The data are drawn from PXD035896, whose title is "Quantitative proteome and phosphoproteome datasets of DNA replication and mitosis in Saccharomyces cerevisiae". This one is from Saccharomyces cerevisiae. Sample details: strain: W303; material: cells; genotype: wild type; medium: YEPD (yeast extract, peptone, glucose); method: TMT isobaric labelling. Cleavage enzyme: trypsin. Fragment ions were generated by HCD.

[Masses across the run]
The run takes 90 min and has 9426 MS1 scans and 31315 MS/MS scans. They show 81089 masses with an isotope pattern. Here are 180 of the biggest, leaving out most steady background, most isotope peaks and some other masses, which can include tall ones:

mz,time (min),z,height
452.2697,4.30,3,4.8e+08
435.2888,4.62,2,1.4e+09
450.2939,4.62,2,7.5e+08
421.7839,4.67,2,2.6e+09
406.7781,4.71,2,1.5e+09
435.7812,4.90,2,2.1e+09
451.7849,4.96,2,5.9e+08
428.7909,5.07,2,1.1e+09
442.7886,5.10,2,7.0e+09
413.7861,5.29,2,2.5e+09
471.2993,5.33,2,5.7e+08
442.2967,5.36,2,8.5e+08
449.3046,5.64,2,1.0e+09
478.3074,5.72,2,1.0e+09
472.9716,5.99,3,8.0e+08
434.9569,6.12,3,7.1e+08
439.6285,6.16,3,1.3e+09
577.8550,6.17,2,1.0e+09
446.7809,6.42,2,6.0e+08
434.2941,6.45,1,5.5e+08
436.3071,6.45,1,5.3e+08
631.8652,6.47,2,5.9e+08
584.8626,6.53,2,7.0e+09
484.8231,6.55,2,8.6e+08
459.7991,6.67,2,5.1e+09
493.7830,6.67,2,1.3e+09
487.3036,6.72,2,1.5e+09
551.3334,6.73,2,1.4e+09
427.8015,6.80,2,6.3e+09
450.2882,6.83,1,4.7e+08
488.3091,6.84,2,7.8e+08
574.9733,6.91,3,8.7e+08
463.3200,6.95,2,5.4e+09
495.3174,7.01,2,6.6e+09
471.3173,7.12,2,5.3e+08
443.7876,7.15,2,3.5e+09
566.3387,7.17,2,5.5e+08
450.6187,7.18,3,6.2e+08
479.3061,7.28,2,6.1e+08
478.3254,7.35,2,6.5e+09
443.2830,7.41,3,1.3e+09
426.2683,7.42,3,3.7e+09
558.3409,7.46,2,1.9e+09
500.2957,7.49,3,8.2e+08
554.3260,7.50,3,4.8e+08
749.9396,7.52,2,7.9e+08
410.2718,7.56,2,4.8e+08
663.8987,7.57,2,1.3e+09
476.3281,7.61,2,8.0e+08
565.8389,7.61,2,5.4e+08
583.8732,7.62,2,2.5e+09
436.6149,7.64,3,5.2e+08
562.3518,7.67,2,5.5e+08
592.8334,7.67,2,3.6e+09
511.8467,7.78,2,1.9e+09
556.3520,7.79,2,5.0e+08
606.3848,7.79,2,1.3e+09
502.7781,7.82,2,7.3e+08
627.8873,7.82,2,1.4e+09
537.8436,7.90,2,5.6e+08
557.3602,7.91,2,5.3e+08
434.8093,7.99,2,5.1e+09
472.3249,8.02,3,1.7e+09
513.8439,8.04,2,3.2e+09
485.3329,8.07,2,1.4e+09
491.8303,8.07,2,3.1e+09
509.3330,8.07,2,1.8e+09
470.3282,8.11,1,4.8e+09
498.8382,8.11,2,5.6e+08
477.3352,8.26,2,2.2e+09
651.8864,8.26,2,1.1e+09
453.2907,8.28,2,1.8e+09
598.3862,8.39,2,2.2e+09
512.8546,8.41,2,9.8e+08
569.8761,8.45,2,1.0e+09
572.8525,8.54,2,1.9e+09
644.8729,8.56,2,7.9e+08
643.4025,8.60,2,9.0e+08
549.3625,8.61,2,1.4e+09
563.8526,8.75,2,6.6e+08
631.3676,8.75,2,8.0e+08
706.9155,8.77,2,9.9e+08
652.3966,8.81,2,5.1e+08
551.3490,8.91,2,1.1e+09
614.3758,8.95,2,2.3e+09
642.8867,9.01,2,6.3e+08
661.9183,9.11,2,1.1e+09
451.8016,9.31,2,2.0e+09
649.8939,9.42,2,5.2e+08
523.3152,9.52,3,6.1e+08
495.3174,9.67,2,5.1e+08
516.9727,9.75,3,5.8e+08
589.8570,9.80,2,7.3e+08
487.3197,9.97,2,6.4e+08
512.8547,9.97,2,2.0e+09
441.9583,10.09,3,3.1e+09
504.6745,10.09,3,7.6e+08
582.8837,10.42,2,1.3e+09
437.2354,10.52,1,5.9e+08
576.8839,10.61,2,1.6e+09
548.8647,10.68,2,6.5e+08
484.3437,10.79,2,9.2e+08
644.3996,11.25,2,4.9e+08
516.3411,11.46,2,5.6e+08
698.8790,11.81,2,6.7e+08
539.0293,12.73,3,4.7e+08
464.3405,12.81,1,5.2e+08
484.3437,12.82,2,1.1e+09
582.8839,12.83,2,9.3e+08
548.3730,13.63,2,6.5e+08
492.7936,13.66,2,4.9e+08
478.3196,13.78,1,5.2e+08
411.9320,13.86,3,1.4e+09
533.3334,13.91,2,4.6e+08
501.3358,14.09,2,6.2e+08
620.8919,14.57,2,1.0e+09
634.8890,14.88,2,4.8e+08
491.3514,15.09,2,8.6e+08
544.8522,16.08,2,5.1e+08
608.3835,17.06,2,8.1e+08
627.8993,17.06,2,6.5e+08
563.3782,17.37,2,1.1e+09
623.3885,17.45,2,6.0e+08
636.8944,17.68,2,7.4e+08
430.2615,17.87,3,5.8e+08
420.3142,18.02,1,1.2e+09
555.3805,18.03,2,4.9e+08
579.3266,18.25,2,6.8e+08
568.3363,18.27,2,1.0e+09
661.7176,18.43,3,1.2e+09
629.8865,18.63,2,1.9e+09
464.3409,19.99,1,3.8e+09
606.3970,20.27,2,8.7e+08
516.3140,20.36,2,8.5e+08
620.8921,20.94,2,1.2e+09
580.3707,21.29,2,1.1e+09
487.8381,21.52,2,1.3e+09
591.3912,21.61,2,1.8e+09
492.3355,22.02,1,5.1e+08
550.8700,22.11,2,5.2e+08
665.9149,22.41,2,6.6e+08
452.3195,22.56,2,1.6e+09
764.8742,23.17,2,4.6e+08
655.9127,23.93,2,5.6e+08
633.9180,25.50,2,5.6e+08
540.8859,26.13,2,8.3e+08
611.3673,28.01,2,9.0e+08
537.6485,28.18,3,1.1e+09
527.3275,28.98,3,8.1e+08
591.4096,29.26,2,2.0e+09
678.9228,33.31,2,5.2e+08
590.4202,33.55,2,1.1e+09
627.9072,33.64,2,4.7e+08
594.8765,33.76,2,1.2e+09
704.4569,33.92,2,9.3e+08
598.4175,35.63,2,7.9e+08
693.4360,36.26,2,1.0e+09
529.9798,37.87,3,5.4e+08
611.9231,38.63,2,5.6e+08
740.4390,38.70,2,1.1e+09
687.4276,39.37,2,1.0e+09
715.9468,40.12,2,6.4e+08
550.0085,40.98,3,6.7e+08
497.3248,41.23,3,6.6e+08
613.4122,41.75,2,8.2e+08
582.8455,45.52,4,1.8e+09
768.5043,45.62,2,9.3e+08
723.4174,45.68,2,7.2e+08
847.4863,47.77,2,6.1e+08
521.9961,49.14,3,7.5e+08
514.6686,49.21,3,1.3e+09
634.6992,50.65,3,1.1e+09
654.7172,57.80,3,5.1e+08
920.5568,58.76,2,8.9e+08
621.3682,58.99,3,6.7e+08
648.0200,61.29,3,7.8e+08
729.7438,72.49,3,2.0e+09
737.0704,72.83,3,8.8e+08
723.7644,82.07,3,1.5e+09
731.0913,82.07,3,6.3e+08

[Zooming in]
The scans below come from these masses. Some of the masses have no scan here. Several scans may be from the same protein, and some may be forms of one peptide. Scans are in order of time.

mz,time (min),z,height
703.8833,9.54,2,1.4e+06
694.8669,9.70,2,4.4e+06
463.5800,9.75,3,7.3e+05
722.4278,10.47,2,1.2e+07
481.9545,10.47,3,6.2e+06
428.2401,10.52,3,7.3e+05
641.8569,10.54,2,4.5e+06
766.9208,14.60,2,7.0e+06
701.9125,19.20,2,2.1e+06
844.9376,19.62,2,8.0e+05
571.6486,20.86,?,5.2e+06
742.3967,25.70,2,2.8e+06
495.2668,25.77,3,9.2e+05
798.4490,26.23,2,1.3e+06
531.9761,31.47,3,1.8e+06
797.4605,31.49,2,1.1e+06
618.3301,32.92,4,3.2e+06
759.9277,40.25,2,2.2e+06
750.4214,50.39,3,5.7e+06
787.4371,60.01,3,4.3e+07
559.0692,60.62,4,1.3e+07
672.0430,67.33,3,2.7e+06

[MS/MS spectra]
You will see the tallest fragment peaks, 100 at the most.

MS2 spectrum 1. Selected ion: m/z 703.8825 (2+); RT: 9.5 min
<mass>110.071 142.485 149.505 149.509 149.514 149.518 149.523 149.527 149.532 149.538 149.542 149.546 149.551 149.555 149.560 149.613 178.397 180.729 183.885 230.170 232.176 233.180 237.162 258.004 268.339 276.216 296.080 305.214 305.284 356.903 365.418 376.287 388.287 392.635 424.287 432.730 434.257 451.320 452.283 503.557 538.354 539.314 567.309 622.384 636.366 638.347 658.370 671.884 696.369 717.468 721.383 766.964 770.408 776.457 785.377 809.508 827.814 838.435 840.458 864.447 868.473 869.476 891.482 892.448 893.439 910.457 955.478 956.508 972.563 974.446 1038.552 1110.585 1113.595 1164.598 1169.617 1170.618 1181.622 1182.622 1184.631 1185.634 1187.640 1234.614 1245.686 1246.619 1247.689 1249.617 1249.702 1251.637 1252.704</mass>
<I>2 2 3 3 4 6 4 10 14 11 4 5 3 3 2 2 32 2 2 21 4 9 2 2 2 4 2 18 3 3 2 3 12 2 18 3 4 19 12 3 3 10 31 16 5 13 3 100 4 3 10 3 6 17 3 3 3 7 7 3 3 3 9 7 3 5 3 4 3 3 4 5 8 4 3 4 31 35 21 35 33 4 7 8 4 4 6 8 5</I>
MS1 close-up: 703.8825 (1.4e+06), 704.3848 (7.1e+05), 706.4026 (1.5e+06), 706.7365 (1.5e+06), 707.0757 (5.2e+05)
Peak identities:
y1: 451.320
y3: 622.384
y5: 840.458
y6: 955.478
b1: 452.283
b2: 567.309
b3: 638.347
b4: 785.377
y5-CH4SO: 776.457
y6-CH4SO: 891.482
b4-CH4SO: 721.383
b6-CH4SO: 892.448
a1: 424.287
a2: 539.314
parent-CH4SO++: 671.884
whole tag: 305.214
Suggested sequence: (tmtpro)-FDAM(ox)GNK(tmtpro)
Assignment confidence: firm, 98%
Could also be: nothing close

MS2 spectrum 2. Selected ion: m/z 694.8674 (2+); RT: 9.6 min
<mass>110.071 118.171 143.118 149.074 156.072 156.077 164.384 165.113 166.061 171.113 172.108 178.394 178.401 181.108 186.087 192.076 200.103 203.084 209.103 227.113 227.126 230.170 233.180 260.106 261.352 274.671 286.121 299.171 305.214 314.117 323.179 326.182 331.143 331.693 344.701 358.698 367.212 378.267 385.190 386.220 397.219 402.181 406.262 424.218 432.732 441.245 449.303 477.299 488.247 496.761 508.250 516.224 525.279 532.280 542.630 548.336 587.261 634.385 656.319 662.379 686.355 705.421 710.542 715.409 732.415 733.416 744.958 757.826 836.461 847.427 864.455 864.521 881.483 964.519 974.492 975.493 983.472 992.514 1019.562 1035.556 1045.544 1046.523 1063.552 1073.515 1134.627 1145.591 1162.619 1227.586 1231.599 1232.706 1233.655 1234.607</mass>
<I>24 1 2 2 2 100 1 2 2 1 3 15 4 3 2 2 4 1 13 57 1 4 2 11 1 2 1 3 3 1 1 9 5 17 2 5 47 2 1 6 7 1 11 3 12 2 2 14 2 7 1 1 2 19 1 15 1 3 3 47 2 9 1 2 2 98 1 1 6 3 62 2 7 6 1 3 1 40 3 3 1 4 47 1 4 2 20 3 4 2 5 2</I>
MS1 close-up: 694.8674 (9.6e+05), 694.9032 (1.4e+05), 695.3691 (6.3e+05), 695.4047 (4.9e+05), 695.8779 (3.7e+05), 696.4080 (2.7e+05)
Peak identities:
y1: 156.077
y2: 227.113
y3: 326.182
y4: 397.219
y5: 525.279
y6: 656.319
y10: 983.472
b1: 406.262
b2: 477.299
b3: 548.336
b4: 662.379
b5: 733.416
b6: 864.455
b7: 992.514
b8: 1063.552
b9: 1162.619
b10: 1233.655
y2-H2O: 209.103
y5-NH3: 508.250
b5-H2O: 715.409
b6-NH3: 847.427
b7-NH3: 975.493
b8-H2O: 1045.544
b8-NH3: 1046.523
b9-NH3: 1145.591
a1: 378.267
a2: 449.303
a4: 634.385
a5: 705.421
a6: 836.461
a7: 964.519
a8: 1035.556
a9: 1134.627
parent-NH3++: 686.355
internal AV-CO: 143.118
internal AV: 171.113
internal QA-CO: 172.108
internal AN: 186.087
internal QA: 200.103
internal AM: 203.084
internal MQ: 260.106
internal QAV: 299.171
internal AMQ: 331.143
internal AMQA: 402.181
immonium H: 110.071
whole tag: 305.214
Suggested sequence: (tmtpro)-TAANAMQAVAH
Assignment confidence: firm, 99%
Could also be: nothing close

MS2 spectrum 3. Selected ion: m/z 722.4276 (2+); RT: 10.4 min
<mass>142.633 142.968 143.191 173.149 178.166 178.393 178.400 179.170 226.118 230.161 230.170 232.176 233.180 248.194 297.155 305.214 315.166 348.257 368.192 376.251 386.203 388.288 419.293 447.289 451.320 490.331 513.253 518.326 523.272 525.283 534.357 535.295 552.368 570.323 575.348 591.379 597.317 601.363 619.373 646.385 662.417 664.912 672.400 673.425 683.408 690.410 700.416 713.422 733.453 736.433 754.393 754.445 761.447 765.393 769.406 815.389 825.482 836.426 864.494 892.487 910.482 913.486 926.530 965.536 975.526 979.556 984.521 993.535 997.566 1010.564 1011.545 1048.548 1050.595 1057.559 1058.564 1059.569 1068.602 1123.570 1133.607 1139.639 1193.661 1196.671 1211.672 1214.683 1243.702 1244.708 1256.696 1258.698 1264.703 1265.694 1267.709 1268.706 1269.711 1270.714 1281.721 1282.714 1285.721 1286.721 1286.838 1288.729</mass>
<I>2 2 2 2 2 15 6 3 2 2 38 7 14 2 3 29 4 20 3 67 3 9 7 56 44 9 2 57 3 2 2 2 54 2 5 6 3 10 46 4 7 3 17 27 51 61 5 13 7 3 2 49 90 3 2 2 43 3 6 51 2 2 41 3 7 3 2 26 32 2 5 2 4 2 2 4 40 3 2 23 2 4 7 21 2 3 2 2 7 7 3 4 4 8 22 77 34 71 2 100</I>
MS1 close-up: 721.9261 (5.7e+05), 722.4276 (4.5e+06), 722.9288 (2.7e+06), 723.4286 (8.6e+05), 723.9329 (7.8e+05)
Peak identities:
y1: 451.320
y2: 552.368
y3: 683.408
y4: 754.445
y5: 825.482
y6: 926.530
y7: 997.566
y8: 1068.602
b1: 376.251
b2: 447.289
b3: 518.326
b4: 619.373
b5: 690.410
b6: 761.447
b7: 892.487
b8: 993.535
y2-H2O: 534.357
y4-H2O: 736.433
y7-H2O: 979.556
y8-H2O: 1050.595
b4-H2O: 601.363
b5-H2O: 672.400
b8-H2O: 975.526
a1: 348.257
a2: 419.293
a3: 490.331
a4: 591.379
a5: 662.417
a6: 733.453
a7: 864.494
a8: 965.536
parent-H2O++: 713.422
internal AATA: 315.166
whole tag: 305.214
Suggested sequence: (tmtpro)-AAATAAMTK(tmtpro)
Assignment confidence: firm, 99%
Could also be: nothing close

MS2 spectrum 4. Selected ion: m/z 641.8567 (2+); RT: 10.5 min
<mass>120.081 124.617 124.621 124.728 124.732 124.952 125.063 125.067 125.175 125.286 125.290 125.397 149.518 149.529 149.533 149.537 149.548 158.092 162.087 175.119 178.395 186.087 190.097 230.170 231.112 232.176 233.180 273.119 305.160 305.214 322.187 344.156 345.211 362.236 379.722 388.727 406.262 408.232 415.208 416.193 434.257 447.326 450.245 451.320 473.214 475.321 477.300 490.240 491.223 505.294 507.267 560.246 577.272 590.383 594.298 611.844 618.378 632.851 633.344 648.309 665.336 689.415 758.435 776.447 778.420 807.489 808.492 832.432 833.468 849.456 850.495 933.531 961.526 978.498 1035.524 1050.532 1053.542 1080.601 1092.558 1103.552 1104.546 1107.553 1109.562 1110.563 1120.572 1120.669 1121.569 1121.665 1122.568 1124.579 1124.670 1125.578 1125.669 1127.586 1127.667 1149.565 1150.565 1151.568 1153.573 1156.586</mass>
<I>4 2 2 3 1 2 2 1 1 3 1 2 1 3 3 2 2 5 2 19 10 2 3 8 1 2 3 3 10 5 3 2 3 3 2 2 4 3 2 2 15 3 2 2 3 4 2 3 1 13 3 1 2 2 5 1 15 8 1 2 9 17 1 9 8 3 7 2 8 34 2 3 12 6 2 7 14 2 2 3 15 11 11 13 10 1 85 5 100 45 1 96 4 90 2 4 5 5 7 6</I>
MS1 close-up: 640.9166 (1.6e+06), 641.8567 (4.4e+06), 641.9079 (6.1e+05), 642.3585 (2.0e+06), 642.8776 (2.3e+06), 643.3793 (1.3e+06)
Peak identities:
y1: 175.119
y2: 322.187
y3: 450.245
y4: 507.267
y5: 594.298
y6: 665.336
y7: 778.420
y8: 849.456
b1: 434.257
b2: 505.294
b3: 618.378
b4: 689.415
b5: 776.447
b6: 833.468
b7: 961.526
y1-NH3: 158.092
y2-NH3: 305.160
y4-NH3: 490.240
y5-NH3: 577.272
y6-NH3: 648.309
y8-NH3: 832.432
b5-H2O: 758.435
a1: 406.262
a2: 477.300
a3: 590.383
a7: 933.531
parent-H2O++: 632.851
parent-NH3++: 633.344
internal SGQ: 273.119
internal ASGQ: 344.156
immonium F: 120.081
whole tag: 305.214
Suggested sequence: (tmtpro)-EALASGQFR
Assignment confidence: firm, 99%
Could also be: nothing close

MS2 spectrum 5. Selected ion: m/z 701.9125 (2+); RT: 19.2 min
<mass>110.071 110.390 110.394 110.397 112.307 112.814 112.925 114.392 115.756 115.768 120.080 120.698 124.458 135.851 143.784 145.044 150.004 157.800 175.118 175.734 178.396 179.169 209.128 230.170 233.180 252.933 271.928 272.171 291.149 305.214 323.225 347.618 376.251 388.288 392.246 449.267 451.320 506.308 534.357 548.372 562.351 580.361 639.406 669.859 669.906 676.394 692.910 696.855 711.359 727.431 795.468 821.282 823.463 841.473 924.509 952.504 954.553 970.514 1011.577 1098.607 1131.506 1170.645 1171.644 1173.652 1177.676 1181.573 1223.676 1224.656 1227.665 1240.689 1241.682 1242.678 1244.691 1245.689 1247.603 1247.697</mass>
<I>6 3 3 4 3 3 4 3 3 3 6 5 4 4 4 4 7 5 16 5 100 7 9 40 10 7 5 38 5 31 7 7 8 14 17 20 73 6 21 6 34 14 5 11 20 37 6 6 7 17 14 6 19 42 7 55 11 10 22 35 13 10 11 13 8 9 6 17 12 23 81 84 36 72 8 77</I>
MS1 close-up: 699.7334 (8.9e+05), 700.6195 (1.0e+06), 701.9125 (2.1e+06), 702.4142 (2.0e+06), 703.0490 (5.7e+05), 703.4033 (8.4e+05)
Peak identities:
y1: 451.320
y2: 580.361
y3: 727.431
y4: 841.473
y5: 954.553
y6: 1011.577
b1: 392.246
b2: 449.267
b3: 562.351
b4: 676.394
b5: 823.463
b6: 952.504
a3: 534.357
a5: 795.468
a6: 924.509
parent-H2O++: 692.910
immonium F: 120.080
whole tag: 305.214
Suggested sequence: (tmtpro)-SGINFEK(tmtpro)
Assignment confidence: firm, 99%
Could also be: nothing close

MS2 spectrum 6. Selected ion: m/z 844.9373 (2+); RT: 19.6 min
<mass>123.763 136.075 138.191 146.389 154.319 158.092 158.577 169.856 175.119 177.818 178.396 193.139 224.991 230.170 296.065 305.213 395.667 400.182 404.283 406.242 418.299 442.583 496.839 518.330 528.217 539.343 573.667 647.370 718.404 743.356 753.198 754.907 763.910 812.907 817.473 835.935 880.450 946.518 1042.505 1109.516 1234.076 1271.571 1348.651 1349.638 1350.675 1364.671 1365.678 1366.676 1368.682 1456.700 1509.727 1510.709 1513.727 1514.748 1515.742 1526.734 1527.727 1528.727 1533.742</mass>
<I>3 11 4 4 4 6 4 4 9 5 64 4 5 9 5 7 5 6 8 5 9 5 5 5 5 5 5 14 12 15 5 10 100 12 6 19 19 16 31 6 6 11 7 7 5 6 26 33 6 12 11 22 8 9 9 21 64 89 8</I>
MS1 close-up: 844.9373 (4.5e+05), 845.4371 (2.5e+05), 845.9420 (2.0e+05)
Peak identities: -
Suggested sequence: unknown

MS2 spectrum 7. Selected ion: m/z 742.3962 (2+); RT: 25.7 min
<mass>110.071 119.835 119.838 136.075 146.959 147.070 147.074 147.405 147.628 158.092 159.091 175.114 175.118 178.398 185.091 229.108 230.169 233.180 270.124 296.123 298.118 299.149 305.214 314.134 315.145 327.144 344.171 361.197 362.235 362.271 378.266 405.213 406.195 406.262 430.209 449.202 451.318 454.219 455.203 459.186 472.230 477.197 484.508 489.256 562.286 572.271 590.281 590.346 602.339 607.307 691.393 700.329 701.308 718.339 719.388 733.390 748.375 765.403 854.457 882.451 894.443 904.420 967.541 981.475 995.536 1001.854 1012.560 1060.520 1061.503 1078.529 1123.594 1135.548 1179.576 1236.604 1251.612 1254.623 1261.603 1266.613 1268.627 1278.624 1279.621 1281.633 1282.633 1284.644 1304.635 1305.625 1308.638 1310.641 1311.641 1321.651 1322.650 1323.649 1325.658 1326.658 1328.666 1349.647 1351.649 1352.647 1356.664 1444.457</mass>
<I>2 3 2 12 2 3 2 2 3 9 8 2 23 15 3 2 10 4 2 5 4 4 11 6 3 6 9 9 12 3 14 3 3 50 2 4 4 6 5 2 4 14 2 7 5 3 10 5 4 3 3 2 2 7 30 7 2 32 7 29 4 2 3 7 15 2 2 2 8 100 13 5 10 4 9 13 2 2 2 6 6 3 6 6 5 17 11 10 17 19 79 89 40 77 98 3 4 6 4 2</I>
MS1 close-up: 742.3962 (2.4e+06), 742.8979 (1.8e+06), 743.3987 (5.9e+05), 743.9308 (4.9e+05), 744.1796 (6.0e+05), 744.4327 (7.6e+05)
Peak identities:
y1: 175.118
y2: 361.197
y3: 489.256
y4: 602.339
y5: 765.403
y6: 894.443
y7: 981.475
y8: 1078.529
b1: 406.262
b3: 590.346
b4: 719.388
b5: 882.451
b6: 995.536
b7: 1123.594
y1-NH3: 158.092
y2-NH3: 344.171
y3-NH3: 472.230
y5-NH3: 748.375
y8-H2O: 1060.520
y8-NH3: 1061.503
a1: 378.266
a4: 691.393
a5: 854.457
a6: 967.541
parent-H2O++: 733.390
internal PSE-H2O: 296.123
internal PSE: 314.134
internal YIQ: 405.213
internal EYI: 406.195
internal PSEY: 477.197
internal PSEYI: 590.281
internal PSEYIQ: 718.339
immonium Y: 136.075
immonium W: 159.091
whole tag: 305.214
Suggested sequence: (tmtpro)-TPSEYIQWR
Assignment confidence: firm, 99%
Could also be: nothing close

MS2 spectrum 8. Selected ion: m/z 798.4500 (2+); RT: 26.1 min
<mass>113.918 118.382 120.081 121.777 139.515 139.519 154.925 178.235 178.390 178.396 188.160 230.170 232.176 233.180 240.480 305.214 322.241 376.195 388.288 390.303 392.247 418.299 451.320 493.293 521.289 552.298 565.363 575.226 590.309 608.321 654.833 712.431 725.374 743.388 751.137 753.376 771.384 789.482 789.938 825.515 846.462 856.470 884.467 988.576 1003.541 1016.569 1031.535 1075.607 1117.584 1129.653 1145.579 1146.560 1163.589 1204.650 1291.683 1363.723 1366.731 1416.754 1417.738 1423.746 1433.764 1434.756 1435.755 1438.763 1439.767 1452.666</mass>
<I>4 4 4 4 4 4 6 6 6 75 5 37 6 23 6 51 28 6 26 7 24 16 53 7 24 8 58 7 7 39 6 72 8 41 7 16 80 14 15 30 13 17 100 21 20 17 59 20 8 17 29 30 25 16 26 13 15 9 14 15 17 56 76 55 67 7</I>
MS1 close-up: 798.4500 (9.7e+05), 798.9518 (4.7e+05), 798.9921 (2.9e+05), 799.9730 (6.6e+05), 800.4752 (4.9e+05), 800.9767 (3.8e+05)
Peak identities:
y1: 451.320
y2: 565.363
y3: 712.431
y4: 825.515
y5: 988.576
y6: 1075.607
y7: 1204.650
b1: 392.247
b2: 521.289
b3: 608.321
b4: 771.384
b5: 884.467
b6: 1031.535
b7: 1145.579
b3-H2O: 590.309
b4-H2O: 753.376
a2: 493.293
a4: 743.388
a5: 856.470
a6: 1003.541
a7: 1117.584
parent-NH3++: 789.938
immonium F: 120.081
whole tag: 305.214
Suggested sequence: (tmtpro)-SESYLFNK(tmtpro)
Assignment confidence: firm, 99%
Could also be: nothing close

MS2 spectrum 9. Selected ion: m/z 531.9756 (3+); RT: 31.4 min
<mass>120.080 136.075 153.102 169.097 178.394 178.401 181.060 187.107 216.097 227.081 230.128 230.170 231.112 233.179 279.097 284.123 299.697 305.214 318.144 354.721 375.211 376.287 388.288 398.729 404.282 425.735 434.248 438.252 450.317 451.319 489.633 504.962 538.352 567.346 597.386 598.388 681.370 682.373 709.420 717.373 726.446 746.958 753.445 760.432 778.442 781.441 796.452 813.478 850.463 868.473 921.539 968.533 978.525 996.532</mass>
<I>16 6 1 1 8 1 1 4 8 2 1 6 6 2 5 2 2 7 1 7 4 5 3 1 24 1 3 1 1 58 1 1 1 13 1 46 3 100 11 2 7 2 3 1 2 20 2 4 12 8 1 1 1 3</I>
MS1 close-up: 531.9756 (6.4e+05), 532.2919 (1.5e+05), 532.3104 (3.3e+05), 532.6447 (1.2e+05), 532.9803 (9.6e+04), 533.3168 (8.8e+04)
Peak identities:
y1: 451.319
y2: 598.388
y2++: 299.697
y3: 726.446
y4: 813.478
b1: 404.282
b2: 567.346
b3: 682.373
b4: 781.441
b5: 868.473
b6: 996.532
y3-NH3: 709.420
y4-NH3: 796.452
y4-NH3++: 398.729
b5-H2O: 850.463
b6-H2O: 978.525
a1: 376.287
a4: 753.445
a6: 968.533
internal VS-H2O: 169.097
internal VS: 187.107
internal SQ: 216.097
internal YD: 279.097
immonium F: 120.080
immonium Y: 136.075
whole tag: 305.214
Suggested sequence: (tmtpro)-VYDVSQFK(tmtpro)
Assignment confidence: firm, 99%
Could also be: nothing close

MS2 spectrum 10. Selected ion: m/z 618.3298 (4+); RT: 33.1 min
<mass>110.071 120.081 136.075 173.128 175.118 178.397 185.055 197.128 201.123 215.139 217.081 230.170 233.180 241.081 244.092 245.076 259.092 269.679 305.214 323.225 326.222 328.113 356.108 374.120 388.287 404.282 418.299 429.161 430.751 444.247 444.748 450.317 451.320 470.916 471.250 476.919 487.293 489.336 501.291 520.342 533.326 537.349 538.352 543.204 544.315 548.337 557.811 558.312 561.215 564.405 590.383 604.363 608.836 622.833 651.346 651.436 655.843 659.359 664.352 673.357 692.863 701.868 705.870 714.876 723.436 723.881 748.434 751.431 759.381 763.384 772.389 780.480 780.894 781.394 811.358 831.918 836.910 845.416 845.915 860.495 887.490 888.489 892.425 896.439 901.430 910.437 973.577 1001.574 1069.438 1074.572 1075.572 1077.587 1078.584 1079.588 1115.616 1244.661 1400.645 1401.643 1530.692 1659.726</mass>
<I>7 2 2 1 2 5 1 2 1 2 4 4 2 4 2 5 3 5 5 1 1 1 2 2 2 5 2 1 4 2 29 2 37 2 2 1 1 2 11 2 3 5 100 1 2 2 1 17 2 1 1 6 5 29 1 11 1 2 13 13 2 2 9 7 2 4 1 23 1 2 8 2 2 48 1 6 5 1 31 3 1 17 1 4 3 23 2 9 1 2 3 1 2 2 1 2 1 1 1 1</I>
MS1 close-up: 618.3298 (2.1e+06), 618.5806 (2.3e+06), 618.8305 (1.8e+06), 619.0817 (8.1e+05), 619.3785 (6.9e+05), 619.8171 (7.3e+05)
Peak identities:
y1: 451.320
y2: 538.352
y2++: 269.679
y3: 651.436
y3++: 326.222
y4: 780.480
b1: 404.282
b2: 533.326
b3: 604.363
b4: 751.431
b5: 888.489
b5++: 444.748
b6: 1001.574
b6++: 501.291
b7: 1115.616
b7++: 558.312
b8: 1244.661
b8++: 622.833
b9++: 673.357
b10++: 723.881
b11++: 781.394
b12++: 845.915
b13++: 910.437
y2-H2O: 520.342
b9-H2O++: 664.352
b10-H2O++: 714.876
b11-H2O++: 772.389
b12-H2O++: 836.910
b13-H2O++: 901.430
a4: 723.436
a5: 860.495
a6: 973.577
internal IS-CO: 173.128
internal IS: 201.123
internal TD: 217.081
internal EE-H2O: 241.081
internal NE: 244.092
internal DE: 245.076
internal EE: 259.092
internal DEE-H2O: 356.108
internal DEE: 374.120
immonium H: 110.071
immonium F: 120.081
whole tag: 305.214
Suggested sequence: (tmtpro)-VEAFHINETTDEEISK(tmtpro)
Assignment confidence: firm, 99%
Could also be: nothing close

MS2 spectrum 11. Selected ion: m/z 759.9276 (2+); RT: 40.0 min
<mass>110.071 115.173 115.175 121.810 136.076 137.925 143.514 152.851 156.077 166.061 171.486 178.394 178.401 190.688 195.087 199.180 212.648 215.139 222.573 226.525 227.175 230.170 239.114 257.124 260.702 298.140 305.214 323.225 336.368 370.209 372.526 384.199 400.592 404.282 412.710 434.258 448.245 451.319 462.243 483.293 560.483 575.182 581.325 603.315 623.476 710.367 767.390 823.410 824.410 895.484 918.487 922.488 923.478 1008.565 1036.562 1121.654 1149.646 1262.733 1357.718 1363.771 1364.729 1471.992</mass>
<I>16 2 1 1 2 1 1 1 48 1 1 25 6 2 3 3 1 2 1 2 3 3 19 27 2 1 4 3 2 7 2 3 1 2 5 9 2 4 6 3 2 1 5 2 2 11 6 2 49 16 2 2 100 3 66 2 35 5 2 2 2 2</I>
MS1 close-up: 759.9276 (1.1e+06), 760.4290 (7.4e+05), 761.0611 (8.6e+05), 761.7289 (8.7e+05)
Peak identities:
y1: 156.077
y2: 257.124
y3: 370.209
y4: 483.293
b1: 434.258
b2: 581.325
b3: 710.367
b4: 767.390
b5: 824.410
b6: 923.478
b7: 1036.562
b8: 1149.646
b9: 1262.733
b10: 1363.771
y2-H2O: 239.114
a6: 895.484
a7: 1008.565
a8: 1121.654
internal II-CO: 199.180
internal IT: 215.139
internal II: 227.175
immonium H: 110.071
whole tag: 305.214
Suggested sequence: (tmtpro)-EFEGGVIIITH
Assignment confidence: firm, 99%
Could also be: nothing close

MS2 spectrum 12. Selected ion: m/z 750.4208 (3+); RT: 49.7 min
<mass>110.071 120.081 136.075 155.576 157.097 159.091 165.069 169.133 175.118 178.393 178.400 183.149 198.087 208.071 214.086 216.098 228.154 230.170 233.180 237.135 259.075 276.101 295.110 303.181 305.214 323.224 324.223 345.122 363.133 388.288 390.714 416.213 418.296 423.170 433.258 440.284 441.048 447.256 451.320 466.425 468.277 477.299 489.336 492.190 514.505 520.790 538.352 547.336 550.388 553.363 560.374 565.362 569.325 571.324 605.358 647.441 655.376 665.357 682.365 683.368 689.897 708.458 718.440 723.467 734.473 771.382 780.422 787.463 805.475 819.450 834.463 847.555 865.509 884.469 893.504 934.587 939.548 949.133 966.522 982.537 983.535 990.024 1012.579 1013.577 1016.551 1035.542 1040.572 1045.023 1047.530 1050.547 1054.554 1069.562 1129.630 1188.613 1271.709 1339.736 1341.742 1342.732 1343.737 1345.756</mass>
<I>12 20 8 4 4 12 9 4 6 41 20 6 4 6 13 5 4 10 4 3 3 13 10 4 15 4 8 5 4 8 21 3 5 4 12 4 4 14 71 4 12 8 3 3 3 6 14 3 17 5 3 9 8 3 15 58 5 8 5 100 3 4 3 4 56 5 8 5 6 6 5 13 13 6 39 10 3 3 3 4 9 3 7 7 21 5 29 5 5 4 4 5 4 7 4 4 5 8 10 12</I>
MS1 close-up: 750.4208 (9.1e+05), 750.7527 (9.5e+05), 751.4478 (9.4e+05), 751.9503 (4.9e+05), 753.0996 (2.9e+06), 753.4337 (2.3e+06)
Peak identities:
y1: 451.320
y2: 550.388
y3: 647.441
y3++: 324.223
y4: 734.473
y5: 847.555
y6: 934.587
b1: 468.277
b2: 569.325
b3: 683.368
b4: 780.422
b5: 893.504
b6: 1040.572
y9-NH3: 1339.736
b3-H2O: 665.357
a1: 440.284
a3: 655.376
a5: 865.509
a6: 1012.579
internal TN-H2O: 198.087
internal TN: 216.098
internal M(ox)Q: 276.101
internal FM(ox): 295.110
internal M(ox)QS-H2O: 345.122
internal M(ox)QS: 363.133
internal QSIS: 416.213
internal FM(ox)Q: 423.170
immonium F: 120.081
immonium Y: 136.075
whole tag: 305.214
a6 M+1: 1013.577
Suggested sequence: (tmtpro)-YTNPLFM(ox)QSISPVK(tmtpro)
Assignment confidence: firm, 99%
Could also be: nothing close

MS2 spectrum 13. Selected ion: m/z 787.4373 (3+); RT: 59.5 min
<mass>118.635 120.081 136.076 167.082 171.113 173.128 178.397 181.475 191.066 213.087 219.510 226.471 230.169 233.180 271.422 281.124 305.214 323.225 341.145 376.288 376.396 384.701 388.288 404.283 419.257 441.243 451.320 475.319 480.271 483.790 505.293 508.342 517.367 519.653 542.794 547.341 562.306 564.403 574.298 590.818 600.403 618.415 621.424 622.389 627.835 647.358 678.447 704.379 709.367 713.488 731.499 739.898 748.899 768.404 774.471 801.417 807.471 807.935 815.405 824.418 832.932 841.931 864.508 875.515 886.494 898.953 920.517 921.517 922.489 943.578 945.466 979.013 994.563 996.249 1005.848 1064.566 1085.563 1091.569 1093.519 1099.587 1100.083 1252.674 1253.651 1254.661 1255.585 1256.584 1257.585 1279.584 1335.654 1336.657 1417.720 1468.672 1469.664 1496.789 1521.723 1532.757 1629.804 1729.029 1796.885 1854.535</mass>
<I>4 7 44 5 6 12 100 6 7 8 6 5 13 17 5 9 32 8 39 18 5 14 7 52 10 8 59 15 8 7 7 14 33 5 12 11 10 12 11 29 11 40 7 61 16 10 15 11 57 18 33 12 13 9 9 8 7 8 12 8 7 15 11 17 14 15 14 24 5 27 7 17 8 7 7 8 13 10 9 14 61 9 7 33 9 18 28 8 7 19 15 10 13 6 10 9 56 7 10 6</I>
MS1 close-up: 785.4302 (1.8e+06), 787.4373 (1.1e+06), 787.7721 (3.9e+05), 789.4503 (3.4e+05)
Peak identities: -
Suggested sequence: unassigned

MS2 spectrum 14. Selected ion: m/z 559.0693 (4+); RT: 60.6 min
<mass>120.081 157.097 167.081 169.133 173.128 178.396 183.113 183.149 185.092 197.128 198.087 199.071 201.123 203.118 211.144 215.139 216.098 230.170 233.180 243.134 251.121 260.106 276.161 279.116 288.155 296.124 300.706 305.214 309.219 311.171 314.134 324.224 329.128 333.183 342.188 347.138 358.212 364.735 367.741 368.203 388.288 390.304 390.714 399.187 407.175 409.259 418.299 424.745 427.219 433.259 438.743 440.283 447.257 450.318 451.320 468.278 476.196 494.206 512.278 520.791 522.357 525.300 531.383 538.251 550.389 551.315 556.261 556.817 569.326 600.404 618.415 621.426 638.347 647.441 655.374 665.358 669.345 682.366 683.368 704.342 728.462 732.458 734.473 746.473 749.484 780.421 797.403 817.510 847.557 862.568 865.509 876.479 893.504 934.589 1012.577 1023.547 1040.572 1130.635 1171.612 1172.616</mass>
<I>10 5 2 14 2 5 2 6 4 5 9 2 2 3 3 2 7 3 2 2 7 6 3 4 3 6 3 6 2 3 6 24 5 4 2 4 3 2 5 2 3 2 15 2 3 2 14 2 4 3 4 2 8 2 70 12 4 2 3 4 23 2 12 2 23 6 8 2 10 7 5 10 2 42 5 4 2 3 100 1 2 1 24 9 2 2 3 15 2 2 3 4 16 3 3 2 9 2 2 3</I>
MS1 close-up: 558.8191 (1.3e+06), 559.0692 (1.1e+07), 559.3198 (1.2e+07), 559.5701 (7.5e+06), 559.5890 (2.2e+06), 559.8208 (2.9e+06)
Compared with scan 12, the neutral mass is about 15.99 Da lighter. The peaks in common include that scan's b6, y1, y2, y3, y3++, y4, y5 and y6.
Peak identities:
y1: 451.320
y2: 550.389
y3: 647.441
y3++: 324.224
y4: 734.473
y4++: 367.741
y5: 847.557
y6: 934.589
b1: 468.278
b2: 569.326
b3: 683.368
b4: 780.421
b5: 893.504
b6: 1040.572
b7: 1171.612
b2-H2O: 551.315
b3-H2O: 665.358
b5-NH3: 876.479
b6-NH3: 1023.547
a1: 440.283
a3: 655.374
a5: 865.509
a6: 1012.577
internal SP-CO: 157.097
internal SP-H2O: 167.081
internal PV-CO: 169.133
internal SI-CO: 173.128
internal SI-H2O: 183.113
internal PL-CO: 183.149
internal SP: 185.092
internal PV: 197.128
internal TN-H2O: 198.087
internal SI: 201.123
internal PL: 211.144
internal TN: 216.098
internal FM-CO: 251.121
internal MQ: 260.106
internal FM: 279.116
internal SIS: 288.155
internal MQS-H2O: 329.128
internal MQS: 347.138
internal PLF: 358.212
internal FMQ: 407.175
internal FMQS: 494.206
internal PLFMQS: 704.342
immonium F: 120.081
whole tag: 305.214
Suggested sequence: (tmtpro)-YTNPLFMQSISPVK(tmtpro)
Assignment confidence: firm, 99%
Could also be: nothing close

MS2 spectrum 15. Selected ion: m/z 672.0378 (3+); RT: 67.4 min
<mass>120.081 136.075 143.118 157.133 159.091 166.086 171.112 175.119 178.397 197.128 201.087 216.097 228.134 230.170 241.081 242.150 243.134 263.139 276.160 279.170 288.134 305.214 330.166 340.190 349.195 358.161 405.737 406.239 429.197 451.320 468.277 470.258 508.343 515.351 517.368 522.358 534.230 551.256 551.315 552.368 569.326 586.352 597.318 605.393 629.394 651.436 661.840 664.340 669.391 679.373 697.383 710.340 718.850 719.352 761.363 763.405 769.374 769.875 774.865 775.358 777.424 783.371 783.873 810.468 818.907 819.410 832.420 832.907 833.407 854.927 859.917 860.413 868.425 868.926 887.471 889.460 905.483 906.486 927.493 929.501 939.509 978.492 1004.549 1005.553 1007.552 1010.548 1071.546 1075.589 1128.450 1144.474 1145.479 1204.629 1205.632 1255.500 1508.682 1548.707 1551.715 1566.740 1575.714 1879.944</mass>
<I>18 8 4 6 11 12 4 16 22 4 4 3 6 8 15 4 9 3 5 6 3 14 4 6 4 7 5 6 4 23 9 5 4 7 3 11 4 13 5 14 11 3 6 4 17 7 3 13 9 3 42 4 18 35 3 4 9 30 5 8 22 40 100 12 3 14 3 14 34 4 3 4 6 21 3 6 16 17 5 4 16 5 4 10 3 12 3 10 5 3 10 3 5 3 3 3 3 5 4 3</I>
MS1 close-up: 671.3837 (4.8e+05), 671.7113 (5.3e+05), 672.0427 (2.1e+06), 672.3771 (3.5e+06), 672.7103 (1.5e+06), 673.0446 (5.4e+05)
Peak identities:
y1: 175.119
y4: 551.256
y5: 664.340
y6: 777.424
y7: 905.483
y8: 1004.549
y9: 1075.589
y10: 1204.629
b1: 468.277
b2: 569.326
b3: 697.383
b4: 810.468
b5: 939.509
b6: 1010.548
y4-NH3: 534.230
y7-H2O: 887.471
b2-H2O: 551.315
b3-H2O: 679.373
a3: 669.391
parent++: 1007.552
immonium F: 120.081
immonium Y: 136.075
whole tag: 305.214
y7 M+1: 906.486
Suggested sequence: (tmtpro)-YTQLEAVQLLNFDR
Assignment confidence: firm, 99%
Could also be: nothing close

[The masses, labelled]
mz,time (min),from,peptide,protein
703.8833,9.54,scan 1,(tmtpro)-FDAM(ox)GNK(tmtpro),YEF3 (or a close relative)
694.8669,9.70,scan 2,(tmtpro)-TAANAMQAVAH,YEF3
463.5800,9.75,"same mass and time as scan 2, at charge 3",(tmtpro)-TAANAMQAVAH,YEF3
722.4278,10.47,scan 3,(tmtpro)-AAATAAMTK(tmtpro),YEF3
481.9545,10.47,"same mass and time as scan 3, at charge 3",(tmtpro)-AAATAAMTK(tmtpro),YEF3
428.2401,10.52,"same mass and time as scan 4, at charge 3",(tmtpro)-EALASGQFR,YEF3 (or a close relative)
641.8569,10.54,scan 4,(tmtpro)-EALASGQFR,YEF3 (or a close relative)
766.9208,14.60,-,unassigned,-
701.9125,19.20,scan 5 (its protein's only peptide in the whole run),(tmtpro)-SGINFEK(tmtpro),POP2 (rests on one peptide)
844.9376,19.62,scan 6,unassigned,-
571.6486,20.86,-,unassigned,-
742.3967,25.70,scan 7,(tmtpro)-TPSEYIQWR,YEF3 (or a close relative)
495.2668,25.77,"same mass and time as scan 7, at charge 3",(tmtpro)-TPSEYIQWR,YEF3 (or a close relative)
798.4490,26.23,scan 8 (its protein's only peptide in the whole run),(tmtpro)-SESYLFNK(tmtpro),TCO89 (rests on one peptide)
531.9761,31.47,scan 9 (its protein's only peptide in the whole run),(tmtpro)-VYDVSQFK(tmtpro),CYB5 (rests on one peptide)
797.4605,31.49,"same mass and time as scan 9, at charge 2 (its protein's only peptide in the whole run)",(tmtpro)-VYDVSQFK(tmtpro),CYB5 (rests on one peptide)
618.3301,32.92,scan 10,(tmtpro)-VEAFHINETTDEEISK(tmtpro),MRP8
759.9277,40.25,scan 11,(tmtpro)-EFEGGVIIITH,YEF3
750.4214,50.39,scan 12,(tmtpro)-YTNPLFM(ox)QSISPVK(tmtpro),PHO88
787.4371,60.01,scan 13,unassigned,-
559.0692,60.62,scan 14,(tmtpro)-YTNPLFMQSISPVK(tmtpro),PHO88
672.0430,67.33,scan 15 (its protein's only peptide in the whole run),(tmtpro)-YTQLEAVQLLNFDR,TFA1 (rests on one peptide)

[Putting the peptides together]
- Scans 1, 2, 3, 4, 7 and 11: 6 peptides of Elongation factor 3A (YEF3, P16521). These scans cover residues 63-73, 188-196, 751-759, 860-868, 941-951 and 998-1004 of its 1044 residues. 3 of the peptides could also come from a close relative.